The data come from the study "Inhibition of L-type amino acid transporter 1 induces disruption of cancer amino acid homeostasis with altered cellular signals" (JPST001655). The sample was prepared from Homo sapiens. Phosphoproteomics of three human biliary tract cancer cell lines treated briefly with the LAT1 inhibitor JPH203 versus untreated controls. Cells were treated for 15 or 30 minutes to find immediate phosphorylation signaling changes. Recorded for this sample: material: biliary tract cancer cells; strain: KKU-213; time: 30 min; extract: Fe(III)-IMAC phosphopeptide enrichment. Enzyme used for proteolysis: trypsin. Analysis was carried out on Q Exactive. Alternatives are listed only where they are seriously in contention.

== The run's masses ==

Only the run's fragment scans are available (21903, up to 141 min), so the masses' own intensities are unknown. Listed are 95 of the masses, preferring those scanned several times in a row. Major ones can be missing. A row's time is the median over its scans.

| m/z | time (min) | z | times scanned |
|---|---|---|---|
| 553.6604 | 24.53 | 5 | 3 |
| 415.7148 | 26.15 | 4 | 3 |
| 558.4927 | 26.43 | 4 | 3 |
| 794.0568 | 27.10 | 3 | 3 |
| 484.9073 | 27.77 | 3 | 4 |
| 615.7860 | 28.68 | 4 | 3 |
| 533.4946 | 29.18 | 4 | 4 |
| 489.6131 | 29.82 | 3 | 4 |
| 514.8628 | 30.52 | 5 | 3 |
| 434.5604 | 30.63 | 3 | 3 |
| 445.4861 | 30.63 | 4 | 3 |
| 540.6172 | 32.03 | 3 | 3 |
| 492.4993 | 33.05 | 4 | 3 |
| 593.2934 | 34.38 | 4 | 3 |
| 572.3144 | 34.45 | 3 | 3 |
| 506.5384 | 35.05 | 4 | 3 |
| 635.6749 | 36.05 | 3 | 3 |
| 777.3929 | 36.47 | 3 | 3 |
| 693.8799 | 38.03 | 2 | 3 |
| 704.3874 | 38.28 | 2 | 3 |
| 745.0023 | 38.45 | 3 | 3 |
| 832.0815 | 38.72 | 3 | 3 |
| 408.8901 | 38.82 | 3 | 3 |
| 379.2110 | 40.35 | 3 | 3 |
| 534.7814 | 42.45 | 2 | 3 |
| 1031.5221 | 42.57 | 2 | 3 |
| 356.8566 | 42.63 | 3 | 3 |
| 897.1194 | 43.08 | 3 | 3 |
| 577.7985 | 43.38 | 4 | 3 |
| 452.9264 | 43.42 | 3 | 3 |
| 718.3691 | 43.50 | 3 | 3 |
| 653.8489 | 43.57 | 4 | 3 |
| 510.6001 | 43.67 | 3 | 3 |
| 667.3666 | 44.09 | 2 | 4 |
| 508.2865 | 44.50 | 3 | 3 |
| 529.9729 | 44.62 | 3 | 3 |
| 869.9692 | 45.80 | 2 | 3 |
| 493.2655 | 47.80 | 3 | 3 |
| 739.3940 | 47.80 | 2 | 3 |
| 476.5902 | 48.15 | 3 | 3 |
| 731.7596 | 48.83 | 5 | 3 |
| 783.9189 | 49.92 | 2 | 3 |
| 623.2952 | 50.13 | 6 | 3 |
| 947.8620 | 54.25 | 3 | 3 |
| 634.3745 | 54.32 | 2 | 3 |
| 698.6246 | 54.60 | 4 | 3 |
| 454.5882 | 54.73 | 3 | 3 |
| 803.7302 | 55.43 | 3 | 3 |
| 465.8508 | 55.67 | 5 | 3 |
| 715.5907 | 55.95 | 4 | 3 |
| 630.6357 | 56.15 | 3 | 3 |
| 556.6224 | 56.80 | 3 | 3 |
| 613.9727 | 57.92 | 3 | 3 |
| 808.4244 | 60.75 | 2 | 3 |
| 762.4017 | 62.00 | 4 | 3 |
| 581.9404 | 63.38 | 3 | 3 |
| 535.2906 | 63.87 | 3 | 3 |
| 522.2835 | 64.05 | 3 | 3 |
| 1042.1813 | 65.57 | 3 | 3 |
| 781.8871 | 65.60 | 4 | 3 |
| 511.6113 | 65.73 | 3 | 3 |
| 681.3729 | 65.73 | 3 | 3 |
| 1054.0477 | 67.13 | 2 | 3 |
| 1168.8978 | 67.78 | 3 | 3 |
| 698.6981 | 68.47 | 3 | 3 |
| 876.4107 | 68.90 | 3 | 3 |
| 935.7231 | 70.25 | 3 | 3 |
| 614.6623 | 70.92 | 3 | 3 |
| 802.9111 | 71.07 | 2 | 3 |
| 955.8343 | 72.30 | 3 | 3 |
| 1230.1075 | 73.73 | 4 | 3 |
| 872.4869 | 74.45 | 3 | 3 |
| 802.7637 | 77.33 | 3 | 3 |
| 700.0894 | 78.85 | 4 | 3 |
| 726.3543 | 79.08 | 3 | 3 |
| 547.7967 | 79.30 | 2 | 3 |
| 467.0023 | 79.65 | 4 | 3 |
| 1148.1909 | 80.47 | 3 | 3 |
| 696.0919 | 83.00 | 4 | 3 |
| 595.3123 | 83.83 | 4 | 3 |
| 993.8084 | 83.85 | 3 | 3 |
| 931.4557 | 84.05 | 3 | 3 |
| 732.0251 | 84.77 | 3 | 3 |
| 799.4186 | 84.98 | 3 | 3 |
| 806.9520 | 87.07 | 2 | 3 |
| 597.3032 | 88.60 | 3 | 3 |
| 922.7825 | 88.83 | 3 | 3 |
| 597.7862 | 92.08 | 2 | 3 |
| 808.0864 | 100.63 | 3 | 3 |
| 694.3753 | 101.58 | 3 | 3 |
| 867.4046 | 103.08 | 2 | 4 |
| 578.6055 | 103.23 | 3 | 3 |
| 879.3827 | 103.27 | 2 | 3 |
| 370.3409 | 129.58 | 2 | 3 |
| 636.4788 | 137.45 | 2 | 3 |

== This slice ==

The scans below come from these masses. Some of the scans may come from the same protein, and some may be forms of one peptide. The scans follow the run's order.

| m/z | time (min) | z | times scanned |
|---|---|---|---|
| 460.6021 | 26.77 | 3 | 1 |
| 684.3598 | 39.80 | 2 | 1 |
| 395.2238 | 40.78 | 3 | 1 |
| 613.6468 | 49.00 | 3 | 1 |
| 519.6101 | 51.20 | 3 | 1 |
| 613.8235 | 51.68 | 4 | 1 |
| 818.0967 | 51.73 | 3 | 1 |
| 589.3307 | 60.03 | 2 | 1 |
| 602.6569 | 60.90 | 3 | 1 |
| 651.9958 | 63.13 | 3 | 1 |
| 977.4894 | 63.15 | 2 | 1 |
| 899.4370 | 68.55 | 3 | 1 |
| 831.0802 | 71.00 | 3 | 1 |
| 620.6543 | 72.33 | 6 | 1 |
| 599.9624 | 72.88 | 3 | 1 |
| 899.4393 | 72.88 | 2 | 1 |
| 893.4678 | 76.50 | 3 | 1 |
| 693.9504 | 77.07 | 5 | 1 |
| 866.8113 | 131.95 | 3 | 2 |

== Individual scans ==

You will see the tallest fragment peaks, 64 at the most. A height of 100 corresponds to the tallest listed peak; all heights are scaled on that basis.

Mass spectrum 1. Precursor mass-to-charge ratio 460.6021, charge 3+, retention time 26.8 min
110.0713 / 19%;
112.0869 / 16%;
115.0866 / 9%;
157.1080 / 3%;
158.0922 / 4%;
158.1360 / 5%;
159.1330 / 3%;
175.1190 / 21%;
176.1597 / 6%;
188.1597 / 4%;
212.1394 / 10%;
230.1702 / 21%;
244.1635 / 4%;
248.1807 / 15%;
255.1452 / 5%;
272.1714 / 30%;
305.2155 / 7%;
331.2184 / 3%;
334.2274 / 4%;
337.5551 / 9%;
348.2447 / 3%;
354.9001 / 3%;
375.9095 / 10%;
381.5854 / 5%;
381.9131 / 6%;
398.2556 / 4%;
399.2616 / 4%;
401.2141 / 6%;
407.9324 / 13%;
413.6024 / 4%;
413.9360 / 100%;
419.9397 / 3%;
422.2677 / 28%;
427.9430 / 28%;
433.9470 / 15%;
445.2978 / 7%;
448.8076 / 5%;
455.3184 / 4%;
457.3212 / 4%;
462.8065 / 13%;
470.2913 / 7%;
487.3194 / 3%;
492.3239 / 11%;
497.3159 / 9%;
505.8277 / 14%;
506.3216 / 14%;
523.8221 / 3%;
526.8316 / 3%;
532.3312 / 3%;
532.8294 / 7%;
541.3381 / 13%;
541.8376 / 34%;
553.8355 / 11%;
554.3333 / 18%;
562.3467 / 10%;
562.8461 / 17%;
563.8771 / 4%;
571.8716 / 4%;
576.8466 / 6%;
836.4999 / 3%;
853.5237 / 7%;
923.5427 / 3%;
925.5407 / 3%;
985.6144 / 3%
Peak assignments: 112.09 imm R-NH3, 157.11 y1-H2O+, 158.09 y1-NH3+, 175.12 y1+, 230.17 tag ion, 244.16 b2++, 255.15 y2-NH3+, 272.17 y2+, 331.22 b1+, 398.26 y5-H3PO4++, 427.94 parent-H3PO4+++, 462.81 b4-NH3++, 470.29 b2-NH3+, 487.32 b2+, 505.83 b5-H3PO4++
Rank 1: (+229.16)-TRPK(+229.16)S(+79.97)PR (98%)

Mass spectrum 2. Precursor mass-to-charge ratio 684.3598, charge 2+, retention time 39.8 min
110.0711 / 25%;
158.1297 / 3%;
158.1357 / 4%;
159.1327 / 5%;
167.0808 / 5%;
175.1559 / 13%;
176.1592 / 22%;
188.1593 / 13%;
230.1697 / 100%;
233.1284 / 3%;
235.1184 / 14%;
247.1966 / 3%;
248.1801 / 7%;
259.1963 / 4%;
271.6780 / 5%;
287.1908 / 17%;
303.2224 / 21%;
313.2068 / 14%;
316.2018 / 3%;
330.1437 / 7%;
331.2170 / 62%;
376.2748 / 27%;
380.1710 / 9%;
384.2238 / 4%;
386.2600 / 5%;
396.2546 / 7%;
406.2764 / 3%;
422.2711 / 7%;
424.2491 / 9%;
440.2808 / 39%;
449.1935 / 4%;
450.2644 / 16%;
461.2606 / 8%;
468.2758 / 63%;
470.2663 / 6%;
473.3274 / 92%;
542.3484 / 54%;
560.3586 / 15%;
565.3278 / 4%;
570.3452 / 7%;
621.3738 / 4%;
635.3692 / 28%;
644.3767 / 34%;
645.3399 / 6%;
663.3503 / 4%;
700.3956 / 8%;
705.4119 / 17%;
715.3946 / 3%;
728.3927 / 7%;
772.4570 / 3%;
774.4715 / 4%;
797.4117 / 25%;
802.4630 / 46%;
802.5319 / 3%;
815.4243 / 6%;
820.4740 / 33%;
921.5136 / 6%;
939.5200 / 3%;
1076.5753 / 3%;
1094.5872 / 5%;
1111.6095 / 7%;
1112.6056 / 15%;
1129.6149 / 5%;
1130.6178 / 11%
Peak assignments: 110.07 imm H, 230.17 tag ion, 235.12 internal-HP, 303.22 a1+, 331.22 b1+, 376.27 y1+, 440.28 a2+, 450.26 b2-H2O+, 468.28 b2+, 470.27 y6-H3PO4++, 473.33 y2+, 542.35 y3-H3PO4+, 565.33 b3+, 635.37 parent-H3PO4++, 700.40 a4+, 705.41 y4-H3PO4+, 728.39 b4+, 797.41 b5-H3PO4+, 802.46 y5-H3PO4+, 939.52 y6-H3PO4+
Rank 1: (+229.16)-THPYS(+79.97)PK(+229.16) (99%)

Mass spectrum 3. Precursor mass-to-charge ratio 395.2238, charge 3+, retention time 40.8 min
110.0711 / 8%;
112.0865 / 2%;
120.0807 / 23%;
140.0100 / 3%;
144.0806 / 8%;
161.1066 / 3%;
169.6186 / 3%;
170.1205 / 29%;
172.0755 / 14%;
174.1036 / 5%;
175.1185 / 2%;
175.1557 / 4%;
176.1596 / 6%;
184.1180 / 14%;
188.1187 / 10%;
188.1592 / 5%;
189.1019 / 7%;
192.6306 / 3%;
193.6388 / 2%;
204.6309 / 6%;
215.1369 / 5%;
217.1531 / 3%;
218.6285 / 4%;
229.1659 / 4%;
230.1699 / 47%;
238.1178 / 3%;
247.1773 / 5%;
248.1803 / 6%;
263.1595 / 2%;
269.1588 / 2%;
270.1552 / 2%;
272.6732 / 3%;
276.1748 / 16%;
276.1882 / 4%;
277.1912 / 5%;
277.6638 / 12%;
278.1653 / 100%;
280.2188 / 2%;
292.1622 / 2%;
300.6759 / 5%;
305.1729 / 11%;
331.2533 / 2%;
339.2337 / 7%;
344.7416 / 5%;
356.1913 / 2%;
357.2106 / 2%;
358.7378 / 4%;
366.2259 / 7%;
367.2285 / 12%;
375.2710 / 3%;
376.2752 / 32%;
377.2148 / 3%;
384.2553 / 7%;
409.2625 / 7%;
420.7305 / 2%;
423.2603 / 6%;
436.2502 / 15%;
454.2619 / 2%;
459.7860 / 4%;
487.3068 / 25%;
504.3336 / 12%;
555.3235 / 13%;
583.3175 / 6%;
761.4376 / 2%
Peak assignments: -
Rank 1: no reliable match

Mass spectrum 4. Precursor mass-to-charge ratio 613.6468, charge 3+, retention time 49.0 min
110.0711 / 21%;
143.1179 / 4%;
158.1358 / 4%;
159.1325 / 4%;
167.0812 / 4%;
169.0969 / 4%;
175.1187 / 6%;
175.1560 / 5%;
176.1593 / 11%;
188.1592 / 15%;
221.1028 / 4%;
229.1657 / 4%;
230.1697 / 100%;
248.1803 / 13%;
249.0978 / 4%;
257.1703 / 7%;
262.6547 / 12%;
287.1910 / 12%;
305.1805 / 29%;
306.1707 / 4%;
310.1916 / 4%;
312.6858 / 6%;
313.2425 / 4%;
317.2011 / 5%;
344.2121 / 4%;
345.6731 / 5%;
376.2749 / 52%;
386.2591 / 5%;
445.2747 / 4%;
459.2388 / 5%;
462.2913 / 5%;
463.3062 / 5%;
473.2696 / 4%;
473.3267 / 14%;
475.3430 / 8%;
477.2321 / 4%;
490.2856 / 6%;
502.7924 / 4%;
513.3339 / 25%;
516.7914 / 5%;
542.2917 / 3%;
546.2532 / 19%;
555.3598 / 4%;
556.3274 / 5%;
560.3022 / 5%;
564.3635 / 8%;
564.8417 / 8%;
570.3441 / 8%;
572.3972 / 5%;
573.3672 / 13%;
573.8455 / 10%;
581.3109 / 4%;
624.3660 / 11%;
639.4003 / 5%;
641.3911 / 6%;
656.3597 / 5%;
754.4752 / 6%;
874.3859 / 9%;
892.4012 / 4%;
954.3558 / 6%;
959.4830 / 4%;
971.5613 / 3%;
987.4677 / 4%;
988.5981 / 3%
Peak assignments: 110.07 imm H, 230.17 tag ion, 257.17 y2++, 312.69 y3-NH3++, 317.20 b1+, 376.27 y1+, 477.23 b2+, 513.33 y2+, 546.25 b3-H3PO4+, 624.37 y3-NH3+, 641.39 y3+, 754.48 y4+, 874.39 b7-H3PO4+, 954.36 b7-H2O+, 987.47 b8-H3PO4+
Rank 1: (+229.16)-SC(+57.02)S(+79.97)PSSGIIQHK(+229.16) (90%)

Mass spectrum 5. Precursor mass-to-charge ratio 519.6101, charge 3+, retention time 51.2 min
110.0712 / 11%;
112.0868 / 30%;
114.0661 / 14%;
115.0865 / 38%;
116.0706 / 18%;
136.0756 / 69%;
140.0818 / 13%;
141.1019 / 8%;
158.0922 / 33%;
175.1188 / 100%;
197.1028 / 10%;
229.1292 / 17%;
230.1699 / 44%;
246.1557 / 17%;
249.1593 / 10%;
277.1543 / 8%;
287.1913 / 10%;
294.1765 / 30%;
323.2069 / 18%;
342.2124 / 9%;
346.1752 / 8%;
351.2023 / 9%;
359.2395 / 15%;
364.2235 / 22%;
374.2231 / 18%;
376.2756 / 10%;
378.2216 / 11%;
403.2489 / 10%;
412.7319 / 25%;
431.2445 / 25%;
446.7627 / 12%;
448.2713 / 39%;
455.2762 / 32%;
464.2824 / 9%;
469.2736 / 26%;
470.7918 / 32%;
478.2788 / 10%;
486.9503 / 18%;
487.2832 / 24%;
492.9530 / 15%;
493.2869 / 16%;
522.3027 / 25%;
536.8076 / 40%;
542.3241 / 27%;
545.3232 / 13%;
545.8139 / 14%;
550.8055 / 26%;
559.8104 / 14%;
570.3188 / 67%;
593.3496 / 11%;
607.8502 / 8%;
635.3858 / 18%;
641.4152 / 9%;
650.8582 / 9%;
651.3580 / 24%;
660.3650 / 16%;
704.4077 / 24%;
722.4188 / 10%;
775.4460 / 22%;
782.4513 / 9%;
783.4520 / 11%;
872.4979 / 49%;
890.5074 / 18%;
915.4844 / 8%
Peak assignments: 112.09 imm R-NH3, 136.08 imm Y, 158.09 y1-NH3+, 175.12 y1+, 229.13 y2-NH3+, 230.17 tag ion, 246.16 y2+, 249.16 internal-LY-CO, 277.15 internal-LY, 287.19 b1+, 294.18 b4++, 342.21 y3-NH3+, 359.24 y3+, 374.22 b2+, 378.22 b6++, 403.25 a3+, 412.73 b7-H3PO4++, 431.24 b3+, 469.27 b8-H3PO4++, 486.95 parent-H3PO4+++, 487.28 parent-H3PO4+++ isotope, 522.30 y4+, 550.81 b9-H3PO4++, 570.32 b4-NH3+, 635.39 y5+, 704.41 y6-H3PO4+, 775.45 y7-H3PO4+, 872.50 y8-H3PO4+
Rank 1: (+229.16)-GSGRPAS(+79.97)LYLAR (99%)

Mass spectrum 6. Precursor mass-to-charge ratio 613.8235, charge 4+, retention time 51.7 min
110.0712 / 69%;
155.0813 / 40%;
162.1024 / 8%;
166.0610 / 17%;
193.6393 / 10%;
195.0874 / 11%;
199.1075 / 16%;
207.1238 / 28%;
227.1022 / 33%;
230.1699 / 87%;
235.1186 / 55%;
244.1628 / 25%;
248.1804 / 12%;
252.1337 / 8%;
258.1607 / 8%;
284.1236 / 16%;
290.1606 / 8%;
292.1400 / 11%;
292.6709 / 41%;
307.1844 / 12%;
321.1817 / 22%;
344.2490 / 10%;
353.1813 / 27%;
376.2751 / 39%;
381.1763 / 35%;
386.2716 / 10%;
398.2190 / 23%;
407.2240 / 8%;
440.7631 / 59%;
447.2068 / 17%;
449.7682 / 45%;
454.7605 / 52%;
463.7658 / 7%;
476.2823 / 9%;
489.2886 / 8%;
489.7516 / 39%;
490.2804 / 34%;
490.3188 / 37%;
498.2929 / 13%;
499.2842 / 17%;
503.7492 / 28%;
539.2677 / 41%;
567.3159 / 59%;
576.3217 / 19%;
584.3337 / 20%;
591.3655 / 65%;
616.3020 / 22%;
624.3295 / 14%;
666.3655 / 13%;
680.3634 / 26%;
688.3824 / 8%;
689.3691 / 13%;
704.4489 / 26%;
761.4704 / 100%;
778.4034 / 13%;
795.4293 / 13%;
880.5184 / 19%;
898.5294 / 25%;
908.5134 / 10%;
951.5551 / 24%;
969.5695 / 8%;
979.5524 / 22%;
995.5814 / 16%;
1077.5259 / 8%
Peak assignments: 110.07 imm H, 155.08 internal-GP, 193.64 b1++, 195.09 internal-HG, 199.11 internal-PE-CO, 207.12 internal-PH-CO, 227.10 internal-PE, 230.17 tag ion, 235.12 internal-PH, 252.13 internal-PGP, 258.16 b2++, 284.12 internal-GPE, 292.14 internal-PHG, 292.67 b3-H3PO4++, 321.18 b4-H3PO4++, 376.28 y1+, 381.18 internal-PGPE, 386.27 b1+, 398.22 b6-H3PO4++, 440.76 y6-H2O++, 447.21 b6++, 449.77 y6++, 454.76 b7-H3PO4++, 489.29 y7-H2O++, 490.28 b8-H3PO4++, 490.32 y2+, 498.29 y7++, 503.75 b7++, 539.27 b8++, 567.32 b10-H3PO4++, 584.33 b3-H3PO4+, 591.37 y3+, 616.30 b10++, 680.36 b12-H3PO4++, 688.38 y11++, 704.45 y4+, 761.47 y5+, 795.43 b6-H3PO4+, 880.52 y6-H2O+, 898.53 y6+, 908.51 b7-H3PO4+, 979.55 b8-H3PO4+, 995.58 y7+, 1077.53 b8+
Rank 1: (+229.16)-RES(+79.97)GPGIAPGPEPHGLTNK(+229.16) (99%)

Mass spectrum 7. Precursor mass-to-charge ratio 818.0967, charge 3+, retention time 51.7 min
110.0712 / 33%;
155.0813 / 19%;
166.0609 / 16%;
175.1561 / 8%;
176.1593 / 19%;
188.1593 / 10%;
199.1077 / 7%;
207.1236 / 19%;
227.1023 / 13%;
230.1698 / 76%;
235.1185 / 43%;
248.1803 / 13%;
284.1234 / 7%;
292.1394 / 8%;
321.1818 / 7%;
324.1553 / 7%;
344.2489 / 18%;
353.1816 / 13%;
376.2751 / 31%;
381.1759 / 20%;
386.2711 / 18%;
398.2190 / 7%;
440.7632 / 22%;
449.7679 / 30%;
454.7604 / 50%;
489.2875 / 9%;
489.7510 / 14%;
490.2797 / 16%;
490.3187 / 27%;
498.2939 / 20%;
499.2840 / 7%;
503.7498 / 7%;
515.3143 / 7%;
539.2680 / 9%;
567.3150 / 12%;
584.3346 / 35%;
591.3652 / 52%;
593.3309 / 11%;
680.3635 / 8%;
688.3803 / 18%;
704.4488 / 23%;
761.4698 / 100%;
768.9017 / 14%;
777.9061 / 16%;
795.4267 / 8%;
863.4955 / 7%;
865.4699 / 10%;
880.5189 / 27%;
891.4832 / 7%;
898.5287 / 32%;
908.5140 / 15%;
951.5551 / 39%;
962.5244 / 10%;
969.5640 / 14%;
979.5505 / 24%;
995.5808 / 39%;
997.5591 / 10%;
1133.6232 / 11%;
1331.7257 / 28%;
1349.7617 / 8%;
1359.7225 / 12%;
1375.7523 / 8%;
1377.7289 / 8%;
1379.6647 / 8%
Same neutral mass as scan 6, at another charge and at about the same time. The peaks in common include scan 6's y3+, y4+, y5+, y6+, y6++, y7+, y7++ and y11++.
Peak assignments: 110.07 imm H, 155.08 internal-GP, 199.11 internal-PE-CO, 207.12 internal-PH-CO, 227.10 internal-PE, 230.17 tag ion, 235.12 internal-PH, 284.12 internal-GPE, 292.14 internal-PHG, 321.18 b4-H3PO4++, 324.16 internal-PEP, 376.28 y1+, 381.18 internal-PGPE, 386.27 b1+, 398.22 b6-H3PO4++, 440.76 y6-H2O++, 449.77 y6++, 454.76 b7-H3PO4++, 489.29 y7-H2O++, 490.28 b8-H3PO4++, 490.32 y2+, 498.29 y7++, 503.75 b7++, 515.31 b2+, 539.27 b8++, 567.32 b10-H3PO4++, 584.33 b3-H3PO4+, 591.37 y3+, 680.36 b12-H3PO4++, 688.38 y11++, 704.45 y4+, 761.47 y5+, 795.43 b6-H3PO4+, 880.52 y6-H2O+, 898.53 y6+, 908.51 b7-H3PO4+, 979.55 b8-H3PO4+, 995.58 y7+, 1133.62 b10-H3PO4+, 1359.72 b12-H3PO4+, 1375.75 y11+
Rank 1: (+229.16)-RES(+79.97)GPGIAPGPEPHGLTNK(+229.16) (99%)

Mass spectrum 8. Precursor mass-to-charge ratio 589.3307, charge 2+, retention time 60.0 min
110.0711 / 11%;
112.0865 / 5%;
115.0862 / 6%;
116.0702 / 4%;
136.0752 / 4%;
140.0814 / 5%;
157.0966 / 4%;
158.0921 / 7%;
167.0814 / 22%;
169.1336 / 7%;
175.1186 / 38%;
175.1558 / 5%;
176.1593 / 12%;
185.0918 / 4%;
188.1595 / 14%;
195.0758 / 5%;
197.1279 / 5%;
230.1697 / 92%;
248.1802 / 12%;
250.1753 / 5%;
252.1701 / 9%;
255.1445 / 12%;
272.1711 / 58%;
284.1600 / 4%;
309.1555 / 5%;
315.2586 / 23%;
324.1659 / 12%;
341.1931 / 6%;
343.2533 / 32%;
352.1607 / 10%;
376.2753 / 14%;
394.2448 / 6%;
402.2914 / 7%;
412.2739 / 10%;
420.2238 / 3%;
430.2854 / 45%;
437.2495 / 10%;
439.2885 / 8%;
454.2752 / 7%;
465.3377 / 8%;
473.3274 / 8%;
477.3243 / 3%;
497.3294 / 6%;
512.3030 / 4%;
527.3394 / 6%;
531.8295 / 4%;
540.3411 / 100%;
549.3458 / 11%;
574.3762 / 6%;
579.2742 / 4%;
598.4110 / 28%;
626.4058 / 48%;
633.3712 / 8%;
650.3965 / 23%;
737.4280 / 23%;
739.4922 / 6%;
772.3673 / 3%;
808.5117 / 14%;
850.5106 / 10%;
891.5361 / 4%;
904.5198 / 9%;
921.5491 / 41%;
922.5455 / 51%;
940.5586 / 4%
Peak assignments: 112.09 imm R-NH3, 157.10 internal-SP-CO, 158.09 y1-NH3+, 167.08 internal-SP-H2O, 169.13 internal-PV-CO, 175.12 y1+, 185.09 internal-SP, 197.13 internal-PV, 230.17 tag ion, 255.14 y2-NH3+, 272.17 y2+, 284.16 internal-SPV, 315.26 a1+, 341.19 y3-H3PO4+, 343.25 b1+, 402.29 a2+, 412.27 b2-H2O+, 430.29 b2+, 454.28 y4-H3PO4+, 527.34 b3+, 540.34 parent-H3PO4++, 598.41 a4+, 626.41 b4+, 650.40 y6-H3PO4+, 737.43 y7-H3PO4+, 739.49 b5+, 808.51 b6-H3PO4+
Rank 1: (+229.16)-LSPVIS(+79.97)PR (99%)

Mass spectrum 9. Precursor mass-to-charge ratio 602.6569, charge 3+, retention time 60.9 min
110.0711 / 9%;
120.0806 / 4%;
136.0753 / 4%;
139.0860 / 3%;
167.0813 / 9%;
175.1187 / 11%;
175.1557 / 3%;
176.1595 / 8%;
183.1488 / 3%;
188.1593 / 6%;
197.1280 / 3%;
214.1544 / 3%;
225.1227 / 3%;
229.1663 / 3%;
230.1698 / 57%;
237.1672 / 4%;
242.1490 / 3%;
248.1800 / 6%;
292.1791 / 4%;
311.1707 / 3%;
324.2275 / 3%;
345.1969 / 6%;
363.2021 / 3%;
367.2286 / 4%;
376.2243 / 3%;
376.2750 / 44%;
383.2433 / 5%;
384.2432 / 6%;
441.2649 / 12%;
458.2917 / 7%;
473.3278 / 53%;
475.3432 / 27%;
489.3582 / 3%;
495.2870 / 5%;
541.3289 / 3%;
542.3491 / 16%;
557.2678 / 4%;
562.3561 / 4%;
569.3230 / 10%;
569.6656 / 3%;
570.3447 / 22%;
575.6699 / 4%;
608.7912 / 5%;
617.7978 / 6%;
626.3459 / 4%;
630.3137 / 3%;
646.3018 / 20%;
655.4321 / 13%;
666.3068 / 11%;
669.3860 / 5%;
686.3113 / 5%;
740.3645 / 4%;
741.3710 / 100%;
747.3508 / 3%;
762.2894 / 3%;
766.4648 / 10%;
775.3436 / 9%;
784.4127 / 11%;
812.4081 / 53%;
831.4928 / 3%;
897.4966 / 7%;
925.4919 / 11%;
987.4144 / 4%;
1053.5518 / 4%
Peak assignments: 214.15 internal-IQ-CO, 230.17 tag ion, 237.17 y2++, 242.15 internal-IQ, 376.28 y1+, 384.24 b2+, 441.26 b3+, 473.33 y2+, 541.33 a4+, 542.35 y3-H3PO4+, 569.32 b4+, 626.35 b5+, 655.43 y4-H3PO4+, 741.37 b6+, 784.41 a7+, 812.41 b7+, 897.50 a8+, 925.49 b8+, 1053.55 b9+
Rank 1: (+229.16)-PGGQGDAIQLS(+79.97)PK(+229.16) (99%)

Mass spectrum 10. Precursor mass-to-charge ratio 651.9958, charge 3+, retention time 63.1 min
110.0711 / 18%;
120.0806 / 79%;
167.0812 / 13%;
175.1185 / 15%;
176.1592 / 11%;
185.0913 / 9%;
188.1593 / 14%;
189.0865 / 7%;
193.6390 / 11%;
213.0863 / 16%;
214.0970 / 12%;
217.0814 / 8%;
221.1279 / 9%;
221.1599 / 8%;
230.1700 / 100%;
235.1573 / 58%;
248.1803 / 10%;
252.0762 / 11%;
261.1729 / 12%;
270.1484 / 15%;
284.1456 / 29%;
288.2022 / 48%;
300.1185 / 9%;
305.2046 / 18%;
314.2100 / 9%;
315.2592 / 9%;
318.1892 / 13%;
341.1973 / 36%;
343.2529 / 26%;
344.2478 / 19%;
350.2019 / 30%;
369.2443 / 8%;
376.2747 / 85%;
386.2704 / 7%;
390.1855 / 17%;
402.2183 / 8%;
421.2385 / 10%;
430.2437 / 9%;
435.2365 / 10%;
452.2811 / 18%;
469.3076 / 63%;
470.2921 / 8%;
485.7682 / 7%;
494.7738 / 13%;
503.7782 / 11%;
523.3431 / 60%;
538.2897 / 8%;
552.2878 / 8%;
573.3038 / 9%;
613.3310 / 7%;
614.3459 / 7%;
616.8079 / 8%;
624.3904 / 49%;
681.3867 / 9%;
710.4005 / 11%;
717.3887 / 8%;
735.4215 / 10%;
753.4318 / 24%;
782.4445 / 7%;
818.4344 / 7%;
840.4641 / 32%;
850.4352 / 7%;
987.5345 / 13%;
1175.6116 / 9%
Peak assignments: 120.08 imm F, 185.09 internal-PD-CO, 189.09 internal-ST, 193.64 b1++, 213.09 internal-PD, 217.08 internal-SE, 230.17 tag ion, 235.16 b2-H3PO4++, 284.15 b2++, 300.12 internal-PDS, 341.20 b4-H3PO4++, 376.27 y1+, 386.27 b1+, 390.19 b4++, 435.24 b6-H3PO4++, 469.31 b2-H3PO4+, 523.34 y2+, 552.29 b8-H3PO4++, 616.81 b9-H3PO4++, 624.39 y3+, 681.39 b4-H3PO4+, 735.42 y4-H2O+, 753.43 y4+, 840.46 y5+, 987.53 y6+, 1175.61 y8+
Rank 1: (+229.16)-RT(+79.97)PDSTFSETFK(+229.16) (99%)

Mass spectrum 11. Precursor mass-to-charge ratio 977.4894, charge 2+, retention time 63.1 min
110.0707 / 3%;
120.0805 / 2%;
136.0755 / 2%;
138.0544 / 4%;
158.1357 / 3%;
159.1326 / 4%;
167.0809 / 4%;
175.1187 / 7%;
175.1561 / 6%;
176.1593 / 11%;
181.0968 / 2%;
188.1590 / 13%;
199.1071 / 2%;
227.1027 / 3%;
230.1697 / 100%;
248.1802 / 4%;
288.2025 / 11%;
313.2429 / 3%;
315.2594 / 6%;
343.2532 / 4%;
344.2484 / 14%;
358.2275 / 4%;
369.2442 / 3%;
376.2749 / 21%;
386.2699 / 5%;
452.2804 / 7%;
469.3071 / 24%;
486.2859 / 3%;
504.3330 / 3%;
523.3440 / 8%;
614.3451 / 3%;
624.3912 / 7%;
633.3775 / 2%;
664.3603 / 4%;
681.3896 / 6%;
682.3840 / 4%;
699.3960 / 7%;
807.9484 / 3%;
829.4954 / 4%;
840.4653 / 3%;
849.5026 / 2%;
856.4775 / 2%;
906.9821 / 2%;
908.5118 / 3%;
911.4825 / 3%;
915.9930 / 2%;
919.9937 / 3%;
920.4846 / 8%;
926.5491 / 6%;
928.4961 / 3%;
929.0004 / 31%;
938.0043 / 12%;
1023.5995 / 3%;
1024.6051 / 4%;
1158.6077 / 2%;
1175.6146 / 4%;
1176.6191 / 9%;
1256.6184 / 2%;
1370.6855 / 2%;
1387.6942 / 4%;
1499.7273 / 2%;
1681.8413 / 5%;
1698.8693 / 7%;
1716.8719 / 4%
Same neutral mass as scan 10, at another charge and at about the same time. Recurring here: that scan's b1+, y1+, y2+, y3+, y5+ and y8+.
Peak assignments: 120.08 imm F, 230.17 tag ion, 376.27 y1+, 386.27 b1+, 469.31 b2-H3PO4+, 523.34 y2+, 624.39 y3+, 681.39 b4-H3PO4+, 840.47 y5+, 928.50 parent-H3PO4++, 1175.61 y8+, 1387.69 y10+
Rank 1: (+229.16)-RT(+79.97)PDSTFSETFK(+229.16) (98%)

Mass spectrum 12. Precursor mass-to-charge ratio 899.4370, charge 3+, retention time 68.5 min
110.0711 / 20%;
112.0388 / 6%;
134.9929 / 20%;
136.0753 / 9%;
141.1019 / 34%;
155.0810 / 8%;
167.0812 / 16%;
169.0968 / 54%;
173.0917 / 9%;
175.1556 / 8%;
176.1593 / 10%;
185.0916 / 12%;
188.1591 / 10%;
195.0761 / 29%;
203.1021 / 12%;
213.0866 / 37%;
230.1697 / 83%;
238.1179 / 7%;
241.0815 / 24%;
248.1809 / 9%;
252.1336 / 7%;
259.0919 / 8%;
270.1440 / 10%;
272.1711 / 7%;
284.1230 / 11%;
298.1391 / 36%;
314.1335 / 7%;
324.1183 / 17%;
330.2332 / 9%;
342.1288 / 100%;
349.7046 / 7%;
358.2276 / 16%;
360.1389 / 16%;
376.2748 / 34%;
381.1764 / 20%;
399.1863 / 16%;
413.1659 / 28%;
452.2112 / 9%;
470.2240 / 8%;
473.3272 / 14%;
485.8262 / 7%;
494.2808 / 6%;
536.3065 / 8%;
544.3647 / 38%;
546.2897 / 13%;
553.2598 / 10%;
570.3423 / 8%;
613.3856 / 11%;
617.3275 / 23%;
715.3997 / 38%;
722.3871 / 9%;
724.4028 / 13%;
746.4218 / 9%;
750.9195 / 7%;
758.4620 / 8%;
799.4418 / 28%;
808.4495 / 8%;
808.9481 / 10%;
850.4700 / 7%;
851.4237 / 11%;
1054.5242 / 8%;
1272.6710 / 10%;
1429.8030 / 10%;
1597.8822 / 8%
Peak assignments: -
Rank 1: unknown

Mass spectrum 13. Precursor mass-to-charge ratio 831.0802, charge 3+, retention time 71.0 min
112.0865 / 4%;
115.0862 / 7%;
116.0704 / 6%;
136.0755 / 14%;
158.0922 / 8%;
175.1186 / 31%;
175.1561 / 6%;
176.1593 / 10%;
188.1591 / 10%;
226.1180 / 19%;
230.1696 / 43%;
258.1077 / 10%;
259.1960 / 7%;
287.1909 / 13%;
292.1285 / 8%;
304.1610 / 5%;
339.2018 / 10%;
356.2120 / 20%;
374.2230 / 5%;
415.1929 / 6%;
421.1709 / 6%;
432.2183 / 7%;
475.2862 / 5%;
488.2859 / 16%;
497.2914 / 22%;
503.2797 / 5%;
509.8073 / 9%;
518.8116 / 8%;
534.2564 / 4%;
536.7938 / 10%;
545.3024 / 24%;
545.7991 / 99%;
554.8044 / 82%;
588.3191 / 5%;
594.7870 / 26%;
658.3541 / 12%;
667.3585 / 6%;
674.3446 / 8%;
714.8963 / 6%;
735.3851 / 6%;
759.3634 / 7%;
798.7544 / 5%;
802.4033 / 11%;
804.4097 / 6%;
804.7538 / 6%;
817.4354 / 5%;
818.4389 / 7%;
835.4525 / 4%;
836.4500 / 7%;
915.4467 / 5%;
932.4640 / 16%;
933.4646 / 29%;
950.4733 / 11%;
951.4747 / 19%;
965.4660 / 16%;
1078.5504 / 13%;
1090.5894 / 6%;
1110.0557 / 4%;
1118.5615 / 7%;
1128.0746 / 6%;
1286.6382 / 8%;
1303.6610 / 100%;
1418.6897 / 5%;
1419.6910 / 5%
Peak assignments: 112.09 imm R-NH3, 136.08 imm Y, 158.09 y1-NH3+, 175.12 y1+, 226.12 internal-PQ, 230.17 tag ion, 258.11 internal-QE, 259.20 a1+, 287.19 b1+, 292.13 internal-YQ, 304.16 y2+, 339.20 internal-PQL, 356.21 b2-H3PO4+, 415.19 y3-NH3+, 421.17 internal-YQE, 432.22 y3+, 488.29 b5-H3PO4++, 503.28 b3-H3PO4+, 534.26 internal-LYQE, 545.30 y4+, 545.80 b6-H3PO4++, 588.32 internal-K(+229.16)DD, 594.79 b6++, 658.35 b8-H3PO4++, 674.34 y5+, 714.90 b9-H3PO4++, 735.39 internal-FK(+229.16)DD, 759.36 internal-PQLYQE, 802.40 y6+, 965.47 y7+, 1078.55 y8+, 1090.59 b6-H3PO4+, 1286.64 y10-NH3+, 1303.66 y10+, 1418.69 y11+, 1419.69 y11+ isotope
Rank 1: (+229.16)-GS(+79.97)FK(+229.16)DDPQLYQEIQER (99%)

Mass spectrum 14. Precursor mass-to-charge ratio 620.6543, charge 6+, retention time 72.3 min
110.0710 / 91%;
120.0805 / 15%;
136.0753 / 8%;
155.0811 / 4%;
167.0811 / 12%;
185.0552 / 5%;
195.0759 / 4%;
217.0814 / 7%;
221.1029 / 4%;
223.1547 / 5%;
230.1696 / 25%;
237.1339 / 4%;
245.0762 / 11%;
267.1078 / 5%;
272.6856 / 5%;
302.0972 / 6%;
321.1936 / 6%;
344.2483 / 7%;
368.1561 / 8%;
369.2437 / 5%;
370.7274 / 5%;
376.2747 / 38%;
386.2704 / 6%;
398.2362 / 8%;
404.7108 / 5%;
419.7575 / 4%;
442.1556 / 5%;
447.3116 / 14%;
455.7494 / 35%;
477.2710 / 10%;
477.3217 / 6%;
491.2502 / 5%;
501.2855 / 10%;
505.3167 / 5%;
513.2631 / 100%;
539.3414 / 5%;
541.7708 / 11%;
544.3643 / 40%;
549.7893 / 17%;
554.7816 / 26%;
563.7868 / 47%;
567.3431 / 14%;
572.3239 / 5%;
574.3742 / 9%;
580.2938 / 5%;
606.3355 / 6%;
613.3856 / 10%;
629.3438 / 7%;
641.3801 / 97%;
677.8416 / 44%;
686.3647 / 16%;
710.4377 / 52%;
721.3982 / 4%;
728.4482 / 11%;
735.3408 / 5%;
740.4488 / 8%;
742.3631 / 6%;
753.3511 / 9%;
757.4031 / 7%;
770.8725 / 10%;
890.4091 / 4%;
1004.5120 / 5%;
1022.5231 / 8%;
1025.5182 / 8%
Peak assignments: 110.07 imm H, 217.08 internal-DT, 230.17 tag ion, 237.13 internal-VH, 245.08 internal-DE, 267.11 internal-EH, 272.69 y3++, 302.10 internal-DEG, 368.16 internal-TEH, 376.27 y1+, 386.27 b1+, 398.24 b5++, 404.71 y5++, 442.16 internal-PNDD, 447.31 y2+, 455.75 b6++, 513.26 b7++, 544.36 y3+, 554.78 b8-H2O++, 563.79 b8++, 567.34 b3-NH3+, 613.39 y4-H3PO4+, 677.84 b10++, 710.44 y5-H3PO4+, 742.36 b11++, 770.87 b12++, 1025.52 b7+
Rank 1: (+229.16)-RPTPNDDTLDEGVGLVHSNIATEHIPS(+79.97)PAK(+229.16) (85%)

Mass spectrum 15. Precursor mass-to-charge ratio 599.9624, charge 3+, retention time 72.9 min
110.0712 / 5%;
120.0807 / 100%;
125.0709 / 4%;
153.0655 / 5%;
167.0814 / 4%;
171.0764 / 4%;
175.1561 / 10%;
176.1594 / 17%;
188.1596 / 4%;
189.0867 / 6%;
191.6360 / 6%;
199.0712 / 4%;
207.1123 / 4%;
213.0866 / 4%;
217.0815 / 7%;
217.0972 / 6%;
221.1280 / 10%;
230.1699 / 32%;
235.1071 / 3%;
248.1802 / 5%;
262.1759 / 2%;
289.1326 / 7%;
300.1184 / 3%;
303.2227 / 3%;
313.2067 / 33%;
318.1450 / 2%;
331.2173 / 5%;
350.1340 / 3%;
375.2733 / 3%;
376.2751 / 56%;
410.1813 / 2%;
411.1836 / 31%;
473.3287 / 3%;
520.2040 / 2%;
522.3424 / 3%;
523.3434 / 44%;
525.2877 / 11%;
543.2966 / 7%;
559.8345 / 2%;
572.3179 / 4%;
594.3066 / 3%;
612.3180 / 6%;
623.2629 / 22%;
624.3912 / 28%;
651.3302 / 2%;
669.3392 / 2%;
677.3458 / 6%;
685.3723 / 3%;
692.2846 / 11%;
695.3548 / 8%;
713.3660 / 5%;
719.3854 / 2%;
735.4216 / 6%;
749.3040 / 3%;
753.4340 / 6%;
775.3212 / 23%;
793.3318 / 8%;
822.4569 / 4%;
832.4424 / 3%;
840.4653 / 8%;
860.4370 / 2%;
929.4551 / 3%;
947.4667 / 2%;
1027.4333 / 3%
Against scan 11, this peptide measures about 156.10 Da lighter. Shared peaks include scan 11's y1+, y2+, y3+ and y5+.
Peak assignments: 120.08 imm F, 171.08 internal-ST-H2O, 189.09 internal-ST, 199.07 internal-SE-H2O, 207.11 internal-FS-CO, 213.09 internal-PD, 217.08 internal-SE, 217.10 internal-FS-H2O, 230.17 tag ion, 235.11 internal-FS, 262.18 y2++, 300.12 internal-PDS, 376.28 y1+, 411.18 b1+, 523.34 y2+, 525.29 b3-H3PO4+, 612.32 b4-H3PO4+, 623.26 b3+, 624.39 y3+, 692.28 b4-H2O+, 713.37 b5-H3PO4+, 735.42 y4-H2O+, 753.43 y4+, 793.33 b5-H2O+, 822.46 y5-H2O+, 840.47 y5+, 860.44 b6-H3PO4+, 947.47 b7-H3PO4+, 1027.43 b7-H2O+
Rank 1: (+229.16)-T(+79.97)PDSTFSETFK(+229.16) (99%)

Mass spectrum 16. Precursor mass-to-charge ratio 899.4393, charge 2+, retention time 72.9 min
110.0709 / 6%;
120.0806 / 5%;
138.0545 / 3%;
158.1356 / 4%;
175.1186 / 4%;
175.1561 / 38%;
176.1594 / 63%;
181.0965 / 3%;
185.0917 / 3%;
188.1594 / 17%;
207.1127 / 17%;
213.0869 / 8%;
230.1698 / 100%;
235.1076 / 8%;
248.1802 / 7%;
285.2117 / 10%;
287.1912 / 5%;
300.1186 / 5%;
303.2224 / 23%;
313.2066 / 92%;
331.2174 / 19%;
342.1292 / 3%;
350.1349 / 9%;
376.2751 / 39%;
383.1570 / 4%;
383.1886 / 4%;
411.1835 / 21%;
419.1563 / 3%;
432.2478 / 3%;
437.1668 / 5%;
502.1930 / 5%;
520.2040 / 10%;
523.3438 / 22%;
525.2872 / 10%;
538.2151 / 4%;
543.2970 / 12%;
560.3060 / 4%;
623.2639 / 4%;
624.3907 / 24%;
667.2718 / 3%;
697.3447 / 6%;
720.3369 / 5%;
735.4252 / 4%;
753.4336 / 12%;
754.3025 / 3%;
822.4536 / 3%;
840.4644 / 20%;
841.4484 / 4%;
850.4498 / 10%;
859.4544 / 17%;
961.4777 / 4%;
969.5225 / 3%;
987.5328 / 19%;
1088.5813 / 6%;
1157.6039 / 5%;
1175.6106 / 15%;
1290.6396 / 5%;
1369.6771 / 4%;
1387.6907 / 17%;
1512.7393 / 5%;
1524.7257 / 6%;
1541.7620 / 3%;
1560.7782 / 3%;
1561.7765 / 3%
Same neutral mass as scan 15, at another charge and at about the same time. Recurring here: that scan's b1+, b3+, y1+, y2+, y3+, y4+ and y5+.
Peak assignments: 120.08 imm F, 230.17 tag ion, 300.12 internal-PDS, 376.28 y1+, 383.19 a1+, 411.18 b1+, 523.34 y2+, 525.29 b3-H3PO4+, 623.26 b3+, 624.39 y3+, 735.43 y4-H2O+, 753.43 y4+, 822.45 y5-H2O+, 840.46 y5+, 850.45 parent-H3PO4++, 969.52 y6-H2O+, 987.53 y6+, 1088.58 y7+, 1157.60 y8-H2O+, 1175.61 y8+, 1290.64 y9+, 1369.68 y10-H2O+, 1387.69 y10+
Rank 1: (+229.16)-T(+79.97)PDSTFSETFK(+229.16) (99%)

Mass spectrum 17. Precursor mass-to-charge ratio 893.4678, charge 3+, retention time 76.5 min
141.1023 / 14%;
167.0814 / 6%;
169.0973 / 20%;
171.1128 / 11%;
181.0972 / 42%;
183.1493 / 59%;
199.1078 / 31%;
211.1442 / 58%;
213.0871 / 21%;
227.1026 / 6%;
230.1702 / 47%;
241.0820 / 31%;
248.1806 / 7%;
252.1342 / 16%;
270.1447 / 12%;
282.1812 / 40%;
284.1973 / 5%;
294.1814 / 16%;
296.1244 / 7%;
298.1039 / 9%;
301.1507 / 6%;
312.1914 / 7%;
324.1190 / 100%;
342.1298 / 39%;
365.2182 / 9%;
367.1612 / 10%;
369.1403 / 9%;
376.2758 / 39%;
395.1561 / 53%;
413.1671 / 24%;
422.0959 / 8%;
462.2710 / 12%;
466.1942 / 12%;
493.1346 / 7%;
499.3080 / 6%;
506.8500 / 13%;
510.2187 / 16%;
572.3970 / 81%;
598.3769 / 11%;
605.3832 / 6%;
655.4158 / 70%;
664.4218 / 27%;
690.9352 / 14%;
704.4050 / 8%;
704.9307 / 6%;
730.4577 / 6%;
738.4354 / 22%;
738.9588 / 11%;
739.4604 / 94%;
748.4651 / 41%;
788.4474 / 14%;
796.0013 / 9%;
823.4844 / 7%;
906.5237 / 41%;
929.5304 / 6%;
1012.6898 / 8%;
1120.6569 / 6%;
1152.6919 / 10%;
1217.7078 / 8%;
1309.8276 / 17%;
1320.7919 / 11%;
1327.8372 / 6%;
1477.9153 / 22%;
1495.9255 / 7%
Peak assignments: 230.17 tag ion, 241.08 b2-H3PO4+, 252.13 internal-TAP-H2O, 270.14 internal-TAP, 282.18 internal-APL, 294.18 internal-PTI-H2O, 312.19 internal-PTI, 342.13 b3-H3PO4+, 376.28 y1+, 413.17 b4-H3PO4+, 422.10 b3-H2O+, 493.13 b4-H2O+, 506.85 y5-H3PO4++, 510.22 b5-H3PO4+, 572.40 y3+, 655.42 y8-H3PO4++, 690.94 y9-H3PO4++, 704.41 y8++, 739.46 y10-H3PO4++, 788.45 y10++, 796.00 y11-H3PO4++, 823.48 internal-PAPAEK(+229.16), 1012.69 y5-H3PO4+, 1309.83 y8-H3PO4+, 1477.92 y10-H3PO4+
Rank 1: (+42.01)-S(+79.97)ETAPLAPTIPAPAEK(+229.16)T(+79.97)PVK(+229.16) (90%); else (+42.01)-SET(+79.97)APLAPTIPAPAEK(+229.16)T(+79.97)PVK(+229.16) (5%)
Too few site-determining ions to place the modification firmly.

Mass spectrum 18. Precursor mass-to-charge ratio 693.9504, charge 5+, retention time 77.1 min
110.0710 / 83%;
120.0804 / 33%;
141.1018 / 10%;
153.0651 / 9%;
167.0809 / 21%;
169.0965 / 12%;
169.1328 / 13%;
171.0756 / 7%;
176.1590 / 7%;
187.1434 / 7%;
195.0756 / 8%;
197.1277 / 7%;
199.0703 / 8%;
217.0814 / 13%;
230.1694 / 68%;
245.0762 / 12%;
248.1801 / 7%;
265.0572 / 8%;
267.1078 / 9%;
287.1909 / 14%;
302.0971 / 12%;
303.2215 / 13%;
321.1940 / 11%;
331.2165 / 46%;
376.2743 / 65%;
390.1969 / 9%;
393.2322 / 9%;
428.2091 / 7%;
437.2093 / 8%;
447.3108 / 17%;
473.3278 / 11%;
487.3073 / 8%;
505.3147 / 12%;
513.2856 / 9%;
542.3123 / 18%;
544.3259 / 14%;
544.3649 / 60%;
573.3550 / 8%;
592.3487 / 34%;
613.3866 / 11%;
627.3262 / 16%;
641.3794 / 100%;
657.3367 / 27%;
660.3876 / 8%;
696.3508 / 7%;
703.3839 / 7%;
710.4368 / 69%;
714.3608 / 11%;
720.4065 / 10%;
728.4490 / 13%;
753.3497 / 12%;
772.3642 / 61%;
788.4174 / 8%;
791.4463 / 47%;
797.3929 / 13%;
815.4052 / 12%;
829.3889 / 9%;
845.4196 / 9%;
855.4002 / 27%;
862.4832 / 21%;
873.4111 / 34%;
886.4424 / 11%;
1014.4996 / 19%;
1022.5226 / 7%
Against scan 14, the neutral mass is about 253.17 Da lighter. Recurring here: that scan's y1+, y2+ and y3+. Shifted by that mass: that scan's b7+ to 772.36 (b5+ here).
Peak assignments: 110.07 imm H, 141.10 internal-PA-CO, 169.10 internal-PA, 199.07 internal-DT-H2O, 217.08 internal-DT, 230.17 tag ion, 245.08 internal-DE, 265.06 internal-PS(+79.97), 267.11 internal-EH, 302.10 internal-DEG, 303.22 a1+, 331.22 b1+, 376.27 y1+, 447.31 y2+, 542.31 b3+, 544.36 y3+, 613.39 y4-H3PO4+, 657.34 b4+, 710.44 y5-H3PO4+, 772.36 b5+, 845.42 a6+, 855.40 b6-H2O+, 873.41 b6+
Rank 1: (+229.16)-TPNDDTLDEGVGLVHSNIATEHIPS(+79.97)PAK(+229.16) (55%); else (+229.16)-TPNDDTLDEGVGLVHS(+79.97)NIATEHIPSPAK(+229.16) (20%); else (+229.16)-TPNDDTLDEGVGLVHSNIAT(+79.97)EHIPSPAK(+229.16) (15%)
Too few site-determining ions to place the modification firmly.

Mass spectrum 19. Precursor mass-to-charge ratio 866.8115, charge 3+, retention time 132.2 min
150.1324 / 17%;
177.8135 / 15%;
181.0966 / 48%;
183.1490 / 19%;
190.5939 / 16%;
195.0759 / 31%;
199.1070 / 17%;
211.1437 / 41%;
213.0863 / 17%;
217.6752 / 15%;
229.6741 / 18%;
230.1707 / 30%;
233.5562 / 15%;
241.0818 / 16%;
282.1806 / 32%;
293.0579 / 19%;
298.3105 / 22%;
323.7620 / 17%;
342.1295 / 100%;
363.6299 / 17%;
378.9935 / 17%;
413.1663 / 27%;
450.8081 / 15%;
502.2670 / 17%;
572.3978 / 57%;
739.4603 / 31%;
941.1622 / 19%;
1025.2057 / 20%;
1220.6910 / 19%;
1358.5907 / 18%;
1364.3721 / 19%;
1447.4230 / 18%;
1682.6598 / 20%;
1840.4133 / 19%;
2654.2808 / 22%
Peak assignments: 230.17 tag ion, 241.08 b2-H2O+, 282.18 internal-APL, 342.13 b3-H2O+, 413.17 b4-H2O+, 572.40 y3+, 739.46 y10-H3PO4++
Rank 1: (+42.01)-SETAPLAPTIPAPAEK(+229.16)T(+79.97)PVK(+229.16) (60%)

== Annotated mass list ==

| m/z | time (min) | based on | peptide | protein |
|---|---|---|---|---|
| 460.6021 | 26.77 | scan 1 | (+229.16)-TRPK(+229.16)S(+79.97)PR | U2SURP |
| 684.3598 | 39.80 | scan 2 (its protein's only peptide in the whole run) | (+229.16)-THPYS(+79.97)PK(+229.16) | USF1 (or a close relative) (rests on one peptide) |
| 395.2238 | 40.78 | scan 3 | unlabelled | - |
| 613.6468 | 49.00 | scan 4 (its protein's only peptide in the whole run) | (+229.16)-SC(+57.02)S(+79.97)PSSGIIQHK(+229.16) | ZNF655 (or a close relative) (rests on one peptide) |
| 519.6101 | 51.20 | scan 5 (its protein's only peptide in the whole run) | (+229.16)-GSGRPAS(+79.97)LYLAR | DOCK6 (rests on one peptide) |
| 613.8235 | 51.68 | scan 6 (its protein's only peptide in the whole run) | (+229.16)-RES(+79.97)GPGIAPGPEPHGLTNK(+229.16) | ERBB3 (rests on one peptide) |
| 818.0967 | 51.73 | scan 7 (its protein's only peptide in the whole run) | (+229.16)-RES(+79.97)GPGIAPGPEPHGLTNK(+229.16) | ERBB3 (rests on one peptide) |
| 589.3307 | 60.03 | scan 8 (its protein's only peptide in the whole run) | (+229.16)-LSPVIS(+79.97)PR | PDE4D (or a close relative) (rests on one peptide) |
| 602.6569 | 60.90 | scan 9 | (+229.16)-PGGQGDAIQLS(+79.97)PK(+229.16) | ARHGEF16 |
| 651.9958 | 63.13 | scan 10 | (+229.16)-RT(+79.97)PDSTFSETFK(+229.16) | GRHL1 |
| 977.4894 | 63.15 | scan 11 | (+229.16)-RT(+79.97)PDSTFSETFK(+229.16) | GRHL1 |
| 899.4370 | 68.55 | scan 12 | unlabelled | - |
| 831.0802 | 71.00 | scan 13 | (+229.16)-GS(+79.97)FK(+229.16)DDPQLYQEIQER | ARHGEF16 |
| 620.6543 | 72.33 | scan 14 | (+229.16)-RPTPNDDTLDEGVGLVHSNIATEHIPS(+79.97)PAK(+229.16) | HMGCS1 |
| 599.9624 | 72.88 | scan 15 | (+229.16)-T(+79.97)PDSTFSETFK(+229.16) | GRHL1 |
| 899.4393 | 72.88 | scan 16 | (+229.16)-T(+79.97)PDSTFSETFK(+229.16) | GRHL1 |
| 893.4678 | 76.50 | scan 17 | (+42.01)-S(+79.97)ETAPLAPTIPAPAEK(+229.16)T(+79.97)PVK(+229.16) (site uncertain) | H1-3 |
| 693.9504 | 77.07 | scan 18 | (+229.16)-TPNDDTLDEGVGLVHSNIATEHIPS(+79.97)PAK(+229.16) (site uncertain) | HMGCS1 |
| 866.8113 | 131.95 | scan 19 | (+42.01)-SETAPLAPTIPAPAEK(+229.16)T(+79.97)PVK(+229.16) (uncertain) | H1-3, if the peptide is right |

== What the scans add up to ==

- Scans 9 and 13: 2 peptides of Rho guanine nucleotide exchange factor 16 (ARHGEF16, Q5VV41). These scans cover residues 164-176 and 207-222 of its 709 residues.
- Scans 10, 11, 15 and 16: 2 peptides of Grainyhead-like protein 1 homolog (GRHL1, Q9NZI5). These scans cover residues 207-218 of its 618 residues.
- Scans 14 and 18: 2 peptides of Hydroxymethylglutaryl-CoA synthase, cytoplasmic (HMGCS1, Q01581). These scans cover residues 469-498 of its 520 residues.